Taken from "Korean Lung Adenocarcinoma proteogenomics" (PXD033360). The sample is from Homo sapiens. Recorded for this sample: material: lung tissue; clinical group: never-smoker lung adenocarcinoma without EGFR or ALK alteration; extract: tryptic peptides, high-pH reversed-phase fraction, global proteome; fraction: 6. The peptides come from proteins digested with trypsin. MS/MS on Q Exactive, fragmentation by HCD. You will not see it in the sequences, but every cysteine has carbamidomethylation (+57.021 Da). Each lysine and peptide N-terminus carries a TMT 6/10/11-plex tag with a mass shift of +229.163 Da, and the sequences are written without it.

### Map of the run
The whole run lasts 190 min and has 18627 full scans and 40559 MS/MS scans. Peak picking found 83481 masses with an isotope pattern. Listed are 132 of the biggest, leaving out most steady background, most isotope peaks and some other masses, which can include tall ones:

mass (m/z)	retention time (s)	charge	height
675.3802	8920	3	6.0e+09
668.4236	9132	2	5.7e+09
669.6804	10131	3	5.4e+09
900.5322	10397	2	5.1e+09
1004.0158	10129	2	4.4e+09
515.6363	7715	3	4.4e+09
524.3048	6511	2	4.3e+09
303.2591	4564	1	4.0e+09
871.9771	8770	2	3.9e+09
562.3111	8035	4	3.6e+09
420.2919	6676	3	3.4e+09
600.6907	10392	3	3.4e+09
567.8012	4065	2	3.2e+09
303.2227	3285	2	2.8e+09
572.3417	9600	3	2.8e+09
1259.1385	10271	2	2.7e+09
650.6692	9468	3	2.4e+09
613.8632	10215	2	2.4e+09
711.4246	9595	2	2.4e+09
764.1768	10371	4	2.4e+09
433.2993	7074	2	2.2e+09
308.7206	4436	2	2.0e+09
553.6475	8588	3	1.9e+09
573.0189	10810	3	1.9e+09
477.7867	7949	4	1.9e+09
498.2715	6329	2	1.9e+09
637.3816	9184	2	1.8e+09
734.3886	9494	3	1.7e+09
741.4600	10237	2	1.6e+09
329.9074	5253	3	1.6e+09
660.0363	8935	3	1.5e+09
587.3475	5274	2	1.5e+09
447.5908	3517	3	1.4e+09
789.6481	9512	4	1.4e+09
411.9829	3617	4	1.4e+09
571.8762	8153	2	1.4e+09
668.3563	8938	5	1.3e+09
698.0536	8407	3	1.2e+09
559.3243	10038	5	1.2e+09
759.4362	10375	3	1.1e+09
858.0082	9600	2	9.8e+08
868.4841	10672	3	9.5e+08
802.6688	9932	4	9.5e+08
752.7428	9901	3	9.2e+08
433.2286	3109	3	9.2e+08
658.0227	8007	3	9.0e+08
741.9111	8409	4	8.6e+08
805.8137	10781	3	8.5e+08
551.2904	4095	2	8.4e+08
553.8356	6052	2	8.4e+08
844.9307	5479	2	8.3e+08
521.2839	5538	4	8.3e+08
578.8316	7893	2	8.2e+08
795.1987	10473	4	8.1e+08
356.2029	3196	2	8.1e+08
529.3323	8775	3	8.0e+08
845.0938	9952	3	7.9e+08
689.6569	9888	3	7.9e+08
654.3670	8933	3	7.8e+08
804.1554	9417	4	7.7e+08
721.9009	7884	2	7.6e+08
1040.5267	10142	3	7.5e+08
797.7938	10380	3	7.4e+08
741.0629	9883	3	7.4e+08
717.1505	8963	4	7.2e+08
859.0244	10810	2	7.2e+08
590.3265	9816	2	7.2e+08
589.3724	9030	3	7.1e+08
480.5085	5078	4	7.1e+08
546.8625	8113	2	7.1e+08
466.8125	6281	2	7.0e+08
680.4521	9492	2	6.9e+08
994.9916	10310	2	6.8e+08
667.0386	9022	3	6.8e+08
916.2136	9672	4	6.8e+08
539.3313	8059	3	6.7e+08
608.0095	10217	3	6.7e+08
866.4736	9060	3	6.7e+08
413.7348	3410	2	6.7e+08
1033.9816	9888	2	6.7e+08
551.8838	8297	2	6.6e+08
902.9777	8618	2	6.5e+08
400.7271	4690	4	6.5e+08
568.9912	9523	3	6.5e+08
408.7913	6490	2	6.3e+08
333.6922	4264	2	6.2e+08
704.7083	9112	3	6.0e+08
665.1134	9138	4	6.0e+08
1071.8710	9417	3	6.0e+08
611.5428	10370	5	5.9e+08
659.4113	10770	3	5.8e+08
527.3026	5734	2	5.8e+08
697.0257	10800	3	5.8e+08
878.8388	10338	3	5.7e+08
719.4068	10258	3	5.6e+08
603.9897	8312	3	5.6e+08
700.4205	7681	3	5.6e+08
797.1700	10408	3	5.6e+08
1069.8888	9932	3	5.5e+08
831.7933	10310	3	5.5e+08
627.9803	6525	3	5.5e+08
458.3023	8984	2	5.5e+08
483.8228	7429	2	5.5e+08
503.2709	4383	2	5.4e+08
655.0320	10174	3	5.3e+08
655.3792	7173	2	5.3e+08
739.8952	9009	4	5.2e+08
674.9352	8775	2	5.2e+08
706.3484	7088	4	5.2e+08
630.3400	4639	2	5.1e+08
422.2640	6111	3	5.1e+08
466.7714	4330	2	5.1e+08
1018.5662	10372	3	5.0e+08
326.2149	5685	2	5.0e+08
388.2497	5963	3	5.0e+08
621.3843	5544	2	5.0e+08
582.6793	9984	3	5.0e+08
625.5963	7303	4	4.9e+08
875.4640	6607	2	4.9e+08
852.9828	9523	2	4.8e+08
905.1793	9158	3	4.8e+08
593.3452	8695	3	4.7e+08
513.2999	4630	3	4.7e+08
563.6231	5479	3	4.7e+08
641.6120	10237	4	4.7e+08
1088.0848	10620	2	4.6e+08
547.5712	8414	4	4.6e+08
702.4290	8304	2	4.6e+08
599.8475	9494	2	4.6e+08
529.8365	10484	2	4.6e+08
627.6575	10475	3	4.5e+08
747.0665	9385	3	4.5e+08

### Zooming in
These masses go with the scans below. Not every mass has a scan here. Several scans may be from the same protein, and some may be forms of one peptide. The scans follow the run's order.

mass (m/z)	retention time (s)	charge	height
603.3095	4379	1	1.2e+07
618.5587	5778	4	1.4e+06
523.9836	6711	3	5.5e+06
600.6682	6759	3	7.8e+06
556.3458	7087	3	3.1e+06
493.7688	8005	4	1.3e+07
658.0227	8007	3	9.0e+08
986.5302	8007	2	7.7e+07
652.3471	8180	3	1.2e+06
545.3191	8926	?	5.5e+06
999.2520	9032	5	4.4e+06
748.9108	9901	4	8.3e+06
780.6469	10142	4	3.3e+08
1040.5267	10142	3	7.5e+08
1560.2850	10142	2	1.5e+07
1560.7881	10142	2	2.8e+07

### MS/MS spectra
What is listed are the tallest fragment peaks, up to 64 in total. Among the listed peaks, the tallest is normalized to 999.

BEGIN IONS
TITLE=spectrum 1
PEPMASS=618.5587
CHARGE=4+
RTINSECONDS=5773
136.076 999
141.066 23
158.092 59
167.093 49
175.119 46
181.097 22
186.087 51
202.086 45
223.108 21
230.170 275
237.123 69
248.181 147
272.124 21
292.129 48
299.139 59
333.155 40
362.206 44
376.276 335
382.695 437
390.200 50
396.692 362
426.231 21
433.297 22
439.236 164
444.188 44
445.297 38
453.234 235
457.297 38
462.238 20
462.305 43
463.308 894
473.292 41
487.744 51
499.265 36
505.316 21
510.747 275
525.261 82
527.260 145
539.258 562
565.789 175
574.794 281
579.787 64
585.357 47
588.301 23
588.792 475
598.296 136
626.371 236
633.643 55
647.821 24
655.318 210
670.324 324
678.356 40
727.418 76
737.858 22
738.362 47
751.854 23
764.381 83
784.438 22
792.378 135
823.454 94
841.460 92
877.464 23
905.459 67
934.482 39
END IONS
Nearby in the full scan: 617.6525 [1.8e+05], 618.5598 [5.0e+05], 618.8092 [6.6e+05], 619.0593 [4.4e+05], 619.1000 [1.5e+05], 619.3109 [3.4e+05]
Candidate sequences:
1) CHAGHLN[+0.9840]GVYYQGGTYSK	0.99
Peak identities: 376.276 -> y(1) | 463.308 -> y(2) | 626.371 -> y(3) | 727.418 -> y(4) | 784.438 -> y(5) | 841.460 -> y(6) | 390.200 -> b(1) | 527.260 -> b(2) | 598.296 -> b(3) | 655.318 -> b(4) | 792.378 -> b(5) | 396.692 -> b(5)^2+ | 905.459 -> b(6) | 453.234 -> b(6)^2+ | 510.747 -> b(7)^2+ | 539.258 -> b(8)^2+ | 588.792 -> b(9)^2+ | 670.324 -> b(10)^2+ | 751.854 -> b(11)^2+ | 445.297 -> y(2)-H2O | 823.454 -> y(6)-H2O | 579.787 -> b(9)-H2O^2+ | 362.206 -> a(1) | 499.265 -> a(2) | 764.381 -> a(5) | 877.464 -> a(6) | 158.092 -> int QG-CO | 186.087 -> int QG | 272.124 -> int N[+0.9840]GV | 292.129 -> int YQ | 136.076 -> imm Y | 230.170 -> tag ion

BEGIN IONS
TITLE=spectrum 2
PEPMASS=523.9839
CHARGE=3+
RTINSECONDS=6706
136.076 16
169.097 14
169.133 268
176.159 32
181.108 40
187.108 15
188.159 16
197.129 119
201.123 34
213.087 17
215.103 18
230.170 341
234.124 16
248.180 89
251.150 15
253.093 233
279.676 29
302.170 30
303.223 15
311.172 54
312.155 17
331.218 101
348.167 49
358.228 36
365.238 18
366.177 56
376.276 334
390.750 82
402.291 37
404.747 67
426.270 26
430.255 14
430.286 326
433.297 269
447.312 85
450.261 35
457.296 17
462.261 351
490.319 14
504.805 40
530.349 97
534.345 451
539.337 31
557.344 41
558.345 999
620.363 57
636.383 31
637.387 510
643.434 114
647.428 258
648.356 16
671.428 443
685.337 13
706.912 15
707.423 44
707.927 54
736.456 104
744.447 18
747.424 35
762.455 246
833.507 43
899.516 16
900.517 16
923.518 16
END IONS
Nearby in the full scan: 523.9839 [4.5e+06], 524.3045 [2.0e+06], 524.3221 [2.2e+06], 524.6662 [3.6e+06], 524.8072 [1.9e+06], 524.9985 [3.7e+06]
Candidate sequences:
1) TVQIHDITGK	0.99
Peak identities: 376.276 -> y(1) | 433.297 -> y(2) | 534.345 -> y(3) | 647.428 -> y(4) | 762.455 -> y(5) | 899.516 -> y(6) | 450.261 -> y(6)^2+ | 620.363 -> y(9)^2+ | 331.218 -> b(1) | 430.286 -> b(2) | 558.345 -> b(3) | 671.428 -> b(4) | 404.747 -> b(5)^2+ | 923.518 -> b(6) | 462.261 -> b(6)^2+ | 744.447 -> y(5)-H2O | 303.223 -> a(1) | 402.291 -> a(2) | 530.349 -> a(3) | 643.434 -> a(4) | 251.150 -> int IH | 253.093 -> int HD | 366.177 -> int IHD | 230.170 -> tag ion | 900.517 -> y(6) M+1

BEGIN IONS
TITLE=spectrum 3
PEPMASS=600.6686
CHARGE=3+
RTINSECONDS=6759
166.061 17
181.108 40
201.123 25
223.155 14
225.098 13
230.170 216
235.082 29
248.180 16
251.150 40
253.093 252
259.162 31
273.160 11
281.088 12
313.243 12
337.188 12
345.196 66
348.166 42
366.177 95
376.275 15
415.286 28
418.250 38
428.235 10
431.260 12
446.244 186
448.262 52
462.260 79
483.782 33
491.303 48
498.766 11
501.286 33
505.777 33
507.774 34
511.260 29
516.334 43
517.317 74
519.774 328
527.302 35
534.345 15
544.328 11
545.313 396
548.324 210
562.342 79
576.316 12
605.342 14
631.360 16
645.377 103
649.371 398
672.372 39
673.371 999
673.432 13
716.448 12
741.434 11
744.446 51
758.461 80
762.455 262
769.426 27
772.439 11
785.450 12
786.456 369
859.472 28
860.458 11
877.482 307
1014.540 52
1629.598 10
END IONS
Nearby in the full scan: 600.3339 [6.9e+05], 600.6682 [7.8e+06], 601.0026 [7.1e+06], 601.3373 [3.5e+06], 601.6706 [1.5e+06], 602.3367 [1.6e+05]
Candidate sequences:
1) DTVQIHDITGKD	0.99
Peak identities: 491.303 -> y(2) | 548.324 -> y(3) | 649.371 -> y(4) | 762.455 -> y(5) | 877.482 -> y(6) | 1014.540 -> y(7) | 507.774 -> y(7)^2+ | 345.196 -> b(1) | 446.244 -> b(2) | 545.313 -> b(3) | 673.371 -> b(4) | 786.456 -> b(5) | 462.260 -> b(6)^2+ | 519.774 -> b(7)^2+ | 576.316 -> b(8)^2+ | 631.360 -> y(4)-H2O | 744.446 -> y(5)-H2O | 859.472 -> y(6)-H2O | 860.458 -> y(6)-NH3 | 498.766 -> y(7)-H2O^2+ | 428.235 -> b(2)-H2O | 527.302 -> b(3)-H2O | 769.426 -> b(5)-NH3 | 511.260 -> b(7)-NH3^2+ | 418.250 -> a(2) | 517.317 -> a(3) | 645.377 -> a(4) | 758.461 -> a(5) | 201.123 -> int TV | 223.155 -> int IH-CO | 225.098 -> int HD-CO | 251.150 -> int IH | 253.093 -> int HD | 366.177 -> int IHD | 415.286 -> int GK | 516.334 -> int TGK | 230.170 -> tag ion

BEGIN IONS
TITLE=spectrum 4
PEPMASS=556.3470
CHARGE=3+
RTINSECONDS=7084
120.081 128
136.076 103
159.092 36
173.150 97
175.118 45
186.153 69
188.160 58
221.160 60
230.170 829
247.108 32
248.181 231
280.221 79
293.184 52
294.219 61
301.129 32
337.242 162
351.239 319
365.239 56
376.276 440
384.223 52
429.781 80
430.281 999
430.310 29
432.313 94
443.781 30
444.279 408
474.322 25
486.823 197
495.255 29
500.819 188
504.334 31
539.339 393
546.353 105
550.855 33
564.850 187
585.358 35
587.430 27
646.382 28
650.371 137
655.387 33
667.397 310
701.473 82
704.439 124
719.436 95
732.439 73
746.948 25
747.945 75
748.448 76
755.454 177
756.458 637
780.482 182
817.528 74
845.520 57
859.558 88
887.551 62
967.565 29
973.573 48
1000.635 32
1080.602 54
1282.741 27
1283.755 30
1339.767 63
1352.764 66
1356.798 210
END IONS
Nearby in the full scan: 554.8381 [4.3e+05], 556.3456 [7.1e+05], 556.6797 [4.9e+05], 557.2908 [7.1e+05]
Candidate sequences:
1) KNWIQYK	0.99
Peak identities: 376.276 -> y(1) | 539.339 -> y(2) | 667.397 -> y(3) | 780.482 -> y(4) | 1080.602 -> y(6) | 587.430 -> b(1) | 294.219 -> b(1)^2+ | 701.473 -> b(2) | 351.239 -> b(2)^2+ | 887.551 -> b(3) | 444.279 -> b(3)^2+ | 1000.635 -> b(4) | 500.819 -> b(4)^2+ | 564.850 -> b(5)^2+ | 646.382 -> b(6)^2+ | 650.371 -> y(3)-NH3 | 859.558 -> a(3) | 136.076 -> imm Y | 159.092 -> imm W | 230.170 -> tag ion

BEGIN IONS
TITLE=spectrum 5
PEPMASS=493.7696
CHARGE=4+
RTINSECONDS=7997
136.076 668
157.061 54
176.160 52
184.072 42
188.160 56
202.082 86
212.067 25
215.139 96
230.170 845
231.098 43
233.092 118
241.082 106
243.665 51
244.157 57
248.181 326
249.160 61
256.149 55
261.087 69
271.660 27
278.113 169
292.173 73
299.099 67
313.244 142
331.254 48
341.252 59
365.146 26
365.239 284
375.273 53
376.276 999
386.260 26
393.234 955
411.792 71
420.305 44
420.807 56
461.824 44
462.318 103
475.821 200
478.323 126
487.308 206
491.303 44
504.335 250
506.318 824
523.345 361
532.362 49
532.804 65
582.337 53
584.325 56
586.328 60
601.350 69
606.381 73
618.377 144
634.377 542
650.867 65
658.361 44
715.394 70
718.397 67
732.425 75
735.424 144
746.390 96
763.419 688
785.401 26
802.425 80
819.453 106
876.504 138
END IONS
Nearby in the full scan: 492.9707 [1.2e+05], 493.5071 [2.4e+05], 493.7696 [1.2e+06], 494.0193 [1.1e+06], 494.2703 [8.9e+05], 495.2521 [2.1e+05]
Candidate sequences:
1) YLQEIYNSNNQK	0.99
Peak identities: 376.276 -> y(1) | 504.335 -> y(2) | 618.377 -> y(3) | 732.425 -> y(4) | 819.453 -> y(5) | 393.234 -> b(1) | 506.318 -> b(2) | 634.377 -> b(3) | 763.419 -> b(4) | 876.504 -> b(5) | 487.308 -> y(2)-NH3 | 244.157 -> y(2)-NH3^2+ | 601.350 -> y(3)-NH3 | 715.394 -> y(4)-NH3 | 802.425 -> y(5)-NH3 | 746.390 -> b(4)-NH3 | 365.239 -> a(1) | 478.323 -> a(2) | 606.381 -> a(3) | 735.424 -> a(4) | 184.072 -> int NS-H2O | 202.082 -> int NS | 278.113 -> int YN | 365.146 -> int YNS | 136.076 -> imm Y | 230.170 -> tag ion

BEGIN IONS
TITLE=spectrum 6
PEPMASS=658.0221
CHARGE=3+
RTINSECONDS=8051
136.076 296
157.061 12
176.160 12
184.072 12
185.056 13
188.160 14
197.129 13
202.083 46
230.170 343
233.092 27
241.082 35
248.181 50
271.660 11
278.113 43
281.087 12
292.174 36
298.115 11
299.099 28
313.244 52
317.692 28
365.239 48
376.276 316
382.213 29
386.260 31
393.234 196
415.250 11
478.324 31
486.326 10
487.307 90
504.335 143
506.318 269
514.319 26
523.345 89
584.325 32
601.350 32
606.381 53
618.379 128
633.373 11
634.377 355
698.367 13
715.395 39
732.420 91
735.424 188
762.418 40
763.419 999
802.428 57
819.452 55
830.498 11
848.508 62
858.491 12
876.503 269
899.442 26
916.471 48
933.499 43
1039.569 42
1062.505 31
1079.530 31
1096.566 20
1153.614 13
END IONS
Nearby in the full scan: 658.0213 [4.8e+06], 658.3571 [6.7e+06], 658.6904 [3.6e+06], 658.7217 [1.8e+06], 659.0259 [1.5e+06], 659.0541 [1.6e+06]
The same neutral mass as scan 5, at another charge. Shared peaks include scan 5's b(3), b(4), b(5), y(1), y(2), y(3), y(4) and y(5).
Candidate sequences:
1) YLQEIYNSNNQK	0.99
Peak identities: 376.276 -> y(1) | 504.335 -> y(2) | 618.379 -> y(3) | 732.420 -> y(4) | 819.452 -> y(5) | 933.499 -> y(6) | 1096.566 -> y(7) | 393.234 -> b(1) | 506.318 -> b(2) | 634.377 -> b(3) | 763.419 -> b(4) | 876.503 -> b(5) | 1039.569 -> b(6) | 1153.614 -> b(7) | 486.326 -> y(2)-H2O | 487.307 -> y(2)-NH3 | 601.350 -> y(3)-NH3 | 715.395 -> y(4)-NH3 | 802.428 -> y(5)-NH3 | 916.471 -> y(6)-NH3 | 1079.530 -> y(7)-NH3 | 858.491 -> b(5)-H2O | 365.239 -> a(1) | 478.324 -> a(2) | 606.381 -> a(3) | 735.424 -> a(4) | 848.508 -> a(5) | 184.072 -> int NS-H2O | 202.083 -> int NS | 278.113 -> int YN | 136.076 -> imm Y | 230.170 -> tag ion

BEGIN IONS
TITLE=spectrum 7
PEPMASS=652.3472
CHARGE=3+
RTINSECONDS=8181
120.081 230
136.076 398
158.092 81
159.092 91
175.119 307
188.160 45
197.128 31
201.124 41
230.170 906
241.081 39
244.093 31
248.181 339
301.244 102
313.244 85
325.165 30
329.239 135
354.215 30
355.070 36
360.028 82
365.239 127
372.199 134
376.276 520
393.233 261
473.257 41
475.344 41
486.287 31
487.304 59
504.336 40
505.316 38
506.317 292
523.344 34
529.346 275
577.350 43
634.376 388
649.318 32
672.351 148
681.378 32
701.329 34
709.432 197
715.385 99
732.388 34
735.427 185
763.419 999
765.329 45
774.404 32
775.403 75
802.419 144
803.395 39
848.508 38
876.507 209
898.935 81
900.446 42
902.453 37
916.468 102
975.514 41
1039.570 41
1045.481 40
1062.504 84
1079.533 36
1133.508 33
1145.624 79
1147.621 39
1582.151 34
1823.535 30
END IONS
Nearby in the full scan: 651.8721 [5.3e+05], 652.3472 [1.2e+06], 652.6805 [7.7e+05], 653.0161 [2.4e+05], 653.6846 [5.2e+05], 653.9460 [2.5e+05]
Candidate sequences:
1) YLQEIYNSN[-17.0265]NQK	0.35
2) YLQEIYNSNN[-17.0265]QK	0.35
Peak identities for the leading candidate: 376.276 -> y(1) | 504.336 -> y(2) | 802.419 -> y(5) | 916.468 -> y(6) | 1079.533 -> y(7) | 393.233 -> b(1) | 506.317 -> b(2) | 634.376 -> b(3) | 763.419 -> b(4) | 876.507 -> b(5) | 1039.570 -> b(6) | 487.304 -> y(2)-NH3 | 1062.504 -> y(7)-NH3 | 365.239 -> a(1) | 735.427 -> a(4) | 848.508 -> a(5) | 136.076 -> imm Y | 230.170 -> tag ion

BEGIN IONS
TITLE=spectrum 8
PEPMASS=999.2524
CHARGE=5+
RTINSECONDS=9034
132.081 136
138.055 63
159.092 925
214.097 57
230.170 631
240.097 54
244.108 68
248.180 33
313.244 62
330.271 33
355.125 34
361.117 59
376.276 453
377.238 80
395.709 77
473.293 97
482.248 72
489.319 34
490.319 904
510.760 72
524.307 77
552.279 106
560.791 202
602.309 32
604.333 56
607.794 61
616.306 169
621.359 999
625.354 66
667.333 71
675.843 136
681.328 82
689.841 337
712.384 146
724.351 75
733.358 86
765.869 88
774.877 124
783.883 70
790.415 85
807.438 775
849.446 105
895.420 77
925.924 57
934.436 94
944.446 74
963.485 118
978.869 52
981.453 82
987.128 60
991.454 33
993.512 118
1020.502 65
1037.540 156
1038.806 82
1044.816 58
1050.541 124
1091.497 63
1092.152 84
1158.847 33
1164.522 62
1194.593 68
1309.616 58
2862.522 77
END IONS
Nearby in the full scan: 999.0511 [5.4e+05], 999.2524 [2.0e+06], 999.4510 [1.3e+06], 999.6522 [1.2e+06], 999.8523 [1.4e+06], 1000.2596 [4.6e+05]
Candidate sequences:
1) FFTSHNGM[+15.9949]QFSTWDNDNDKFEGNCAEQDGSGWWMNK picked at isotope +1	0.70
2) FFTSHNGMQFSTW[+15.9949]DNDNDKFEGNCAEQDGSGWWMNK picked at isotope +1	0.10
Peak identities for the leading candidate: 376.276 -> y(1) | 490.319 -> y(2) | 621.359 -> y(3) | 807.438 -> y(4) | 993.512 -> y(5) | 1050.541 -> y(6) | 1194.593 -> y(8) | 1309.616 -> y(9) | 377.238 -> b(1) | 524.307 -> b(2) | 625.354 -> b(3) | 712.384 -> b(4) | 849.446 -> b(5) | 963.485 -> b(6) | 482.248 -> b(6)^2+ | 1020.502 -> b(7) | 510.760 -> b(7)^2+ | 473.293 -> y(2)-NH3 | 604.333 -> y(3)-NH3 | 790.415 -> y(4)-NH3 | 395.709 -> y(4)-NH3^2+ | 244.108 -> int GW | 361.117 -> int CAE | 159.092 -> imm W | 230.170 -> tag ion

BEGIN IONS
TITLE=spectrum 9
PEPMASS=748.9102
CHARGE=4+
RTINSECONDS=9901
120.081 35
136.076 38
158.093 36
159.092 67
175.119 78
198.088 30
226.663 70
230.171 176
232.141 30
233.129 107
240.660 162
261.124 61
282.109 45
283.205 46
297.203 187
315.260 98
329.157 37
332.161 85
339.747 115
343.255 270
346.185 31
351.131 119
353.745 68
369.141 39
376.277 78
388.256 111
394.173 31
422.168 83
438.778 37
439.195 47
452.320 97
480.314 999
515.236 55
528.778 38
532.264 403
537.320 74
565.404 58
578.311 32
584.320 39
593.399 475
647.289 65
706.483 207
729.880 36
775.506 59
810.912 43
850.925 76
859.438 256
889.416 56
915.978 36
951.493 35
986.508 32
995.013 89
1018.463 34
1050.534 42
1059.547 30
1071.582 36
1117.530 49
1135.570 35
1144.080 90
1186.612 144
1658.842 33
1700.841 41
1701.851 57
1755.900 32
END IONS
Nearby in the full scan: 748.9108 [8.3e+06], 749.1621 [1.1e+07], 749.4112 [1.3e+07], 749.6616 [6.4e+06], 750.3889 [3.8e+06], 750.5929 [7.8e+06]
Candidate sequences:
1) IHLIS[-18.0106]TQSAIPYALRVELEDWNGR	0.85
Peak identities: 175.119 -> y(1) | 232.141 -> y(2) | 346.185 -> y(3) | 532.264 -> y(4) | 647.289 -> y(5) | 889.416 -> y(7) | 1018.463 -> y(8) | 1117.530 -> y(9) | 810.912 -> y(13)^2+ | 859.438 -> y(14)^2+ | 915.978 -> y(15)^2+ | 951.493 -> y(16)^2+ | 995.013 -> y(17)^2+ | 1144.080 -> y(20)^2+ | 343.255 -> b(1) | 480.314 -> b(2) | 240.660 -> b(2)^2+ | 593.399 -> b(3) | 297.203 -> b(3)^2+ | 706.483 -> b(4) | 353.745 -> b(4)^2+ | 775.506 -> b(5) | 388.256 -> b(5)^2+ | 438.778 -> b(6)^2+ | 158.093 -> y(1)-NH3 | 329.157 -> y(3)-NH3 | 515.236 -> y(4)-NH3 | 1700.841 -> y(14)-NH3 | 850.925 -> y(14)-NH3^2+ | 986.508 -> y(17)-NH3^2+ | 1050.534 -> y(18)-NH3^2+ | 1135.570 -> y(20)-NH3^2+ | 537.320 -> b(8)-H2O^2+ | 315.260 -> a(1) | 452.320 -> a(2) | 565.404 -> a(3) | 233.129 -> int PY-CO | 261.124 -> int PY | 332.161 -> int PYA | 136.076 -> imm Y | 159.092 -> imm W | 230.171 -> tag ion | 1701.851 -> y(14)-NH3 M+1

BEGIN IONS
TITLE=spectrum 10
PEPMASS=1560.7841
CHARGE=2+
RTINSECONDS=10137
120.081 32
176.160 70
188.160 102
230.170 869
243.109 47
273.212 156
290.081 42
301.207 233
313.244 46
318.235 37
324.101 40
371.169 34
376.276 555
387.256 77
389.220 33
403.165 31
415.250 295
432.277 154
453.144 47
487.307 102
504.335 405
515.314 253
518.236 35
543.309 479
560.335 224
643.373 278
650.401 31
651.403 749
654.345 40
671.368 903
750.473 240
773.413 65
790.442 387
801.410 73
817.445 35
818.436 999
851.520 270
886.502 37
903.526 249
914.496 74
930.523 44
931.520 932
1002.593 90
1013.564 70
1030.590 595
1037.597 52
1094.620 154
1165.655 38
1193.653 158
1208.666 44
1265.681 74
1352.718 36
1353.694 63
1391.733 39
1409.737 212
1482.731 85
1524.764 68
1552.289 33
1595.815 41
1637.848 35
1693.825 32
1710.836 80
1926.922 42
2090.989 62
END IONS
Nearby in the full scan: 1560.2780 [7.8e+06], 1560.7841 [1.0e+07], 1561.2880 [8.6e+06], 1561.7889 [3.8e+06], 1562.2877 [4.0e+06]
Candidate sequences:
1) ANQQFLVYCEIDGSGNGWTVFQK picked at isotope +1	0.99
Peak identities: 376.276 -> y(1) | 504.335 -> y(2) | 651.403 -> y(3) | 750.473 -> y(4) | 851.520 -> y(5) | 1037.597 -> y(6) | 1094.620 -> y(7) | 1208.666 -> y(8) | 1265.681 -> y(9) | 1352.718 -> y(10) | 1409.737 -> y(11) | 1524.764 -> y(12) | 1637.848 -> y(13) | 1926.922 -> y(15) | 301.207 -> b(1) | 415.250 -> b(2) | 543.309 -> b(3) | 671.368 -> b(4) | 818.436 -> b(5) | 931.520 -> b(6) | 1030.590 -> b(7) | 1193.653 -> b(8) | 1353.694 -> b(9) | 1482.731 -> b(10) | 1595.815 -> b(11) | 1710.836 -> b(12) | 487.307 -> y(2)-NH3 | 1391.733 -> y(11)-H2O | 654.345 -> b(4)-NH3 | 801.410 -> b(5)-NH3 | 914.496 -> b(6)-NH3 | 1013.564 -> b(7)-NH3 | 1693.825 -> b(12)-NH3 | 273.212 -> a(1) | 387.256 -> a(2) | 515.314 -> a(3) | 643.373 -> a(4) | 790.442 -> a(5) | 903.526 -> a(6) | 1002.593 -> a(7) | 1165.655 -> a(8) | 243.109 -> int NQ | 290.081 -> int CE | 324.101 -> int YC | 371.169 -> int NQQ | 389.220 -> int QFL | 403.165 -> int CEI | 453.144 -> int YCE | 518.236 -> int NQQF | 120.081 -> imm F | 230.170 -> tag ion

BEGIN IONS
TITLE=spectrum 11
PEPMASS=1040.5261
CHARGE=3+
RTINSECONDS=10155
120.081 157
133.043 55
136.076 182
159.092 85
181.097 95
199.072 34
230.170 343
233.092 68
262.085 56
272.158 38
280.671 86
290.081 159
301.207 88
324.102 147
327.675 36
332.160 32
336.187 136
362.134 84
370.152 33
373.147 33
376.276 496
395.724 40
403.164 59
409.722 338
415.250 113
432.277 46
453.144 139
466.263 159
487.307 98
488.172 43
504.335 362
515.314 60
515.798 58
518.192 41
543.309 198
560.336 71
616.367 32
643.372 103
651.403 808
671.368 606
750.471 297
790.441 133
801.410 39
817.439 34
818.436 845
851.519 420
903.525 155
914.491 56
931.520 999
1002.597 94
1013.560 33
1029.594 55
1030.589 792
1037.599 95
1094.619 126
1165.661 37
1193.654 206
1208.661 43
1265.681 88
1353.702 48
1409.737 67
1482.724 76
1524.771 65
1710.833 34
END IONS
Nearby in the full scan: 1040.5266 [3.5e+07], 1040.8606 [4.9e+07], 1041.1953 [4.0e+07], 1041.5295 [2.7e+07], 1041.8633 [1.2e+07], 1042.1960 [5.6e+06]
Candidate sequences:
1) ANQQFLVYCEIDGSGNGWTVFQK	0.99
Peak identities: 376.276 -> y(1) | 504.335 -> y(2) | 651.403 -> y(3) | 750.471 -> y(4) | 851.519 -> y(5) | 1037.599 -> y(6) | 1094.619 -> y(7) | 1208.661 -> y(8) | 1265.681 -> y(9) | 1409.737 -> y(11) | 1524.771 -> y(12) | 301.207 -> b(1) | 415.250 -> b(2) | 543.309 -> b(3) | 671.368 -> b(4) | 818.436 -> b(5) | 931.520 -> b(6) | 1030.589 -> b(7) | 1193.654 -> b(8) | 1482.724 -> b(10) | 1710.833 -> b(12) | 487.307 -> y(2)-NH3 | 801.410 -> b(5)-NH3 | 914.491 -> b(6)-NH3 | 1013.560 -> b(7)-NH3 | 515.314 -> a(3) | 643.372 -> a(4) | 790.441 -> a(5) | 903.525 -> a(6) | 1002.597 -> a(7) | 1165.661 -> a(8) | 262.085 -> int CE-CO | 290.081 -> int CE | 324.102 -> int YC | 403.164 -> int CEI | 453.144 -> int YCE | 518.192 -> int CEID | 120.081 -> imm F | 133.043 -> imm C(cam) | 136.076 -> imm Y | 159.092 -> imm W | 230.170 -> tag ion

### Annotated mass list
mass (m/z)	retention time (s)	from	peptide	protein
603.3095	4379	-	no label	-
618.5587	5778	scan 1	CHAGHLN[+0.9840]GVYYQGGTYSK	FGG
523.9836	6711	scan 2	TVQIHDITGK	FGG
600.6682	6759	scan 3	DTVQIHDITGKD	FGG
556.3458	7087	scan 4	KNWIQYK	FGG
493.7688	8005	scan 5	YLQEIYNSNNQK	FGG
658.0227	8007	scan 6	YLQEIYNSNNQK	FGG
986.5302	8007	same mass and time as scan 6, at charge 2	YLQEIYNSNNQK	FGG
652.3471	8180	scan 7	YLQEIYNSN[-17.0265]NQK (only a guess)	FGG, if the peptide is right
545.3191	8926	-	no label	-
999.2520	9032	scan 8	FFTSHNGM[+15.9949]QFSTWDNDNDKFEGNCAEQDGSGWWMNK picked at isotope +1 (uncertain)	FGG, if the peptide is right
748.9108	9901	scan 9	IHLIS[-18.0106]TQSAIPYALRVELEDWNGR	FGG
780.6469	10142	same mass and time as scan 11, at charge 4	ANQQFLVYCEIDGSGNGWTVFQK	FGG
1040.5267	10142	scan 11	ANQQFLVYCEIDGSGNGWTVFQK	FGG
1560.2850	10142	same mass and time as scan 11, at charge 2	ANQQFLVYCEIDGSGNGWTVFQK	FGG
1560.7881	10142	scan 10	ANQQFLVYCEIDGSGNGWTVFQK picked at isotope +1	FGG

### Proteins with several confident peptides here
- Scans 1, 2, 3, 4, 5, 6, 9, 10 and 11: 7 peptides of Fibrinogen gamma chain (FGG, P02679). These scans cover residues 135-146, 167-178, 200-222, 232-238, 259-282 and 365-382 of its 453 residues. Scans 7 and 8 may belong here too.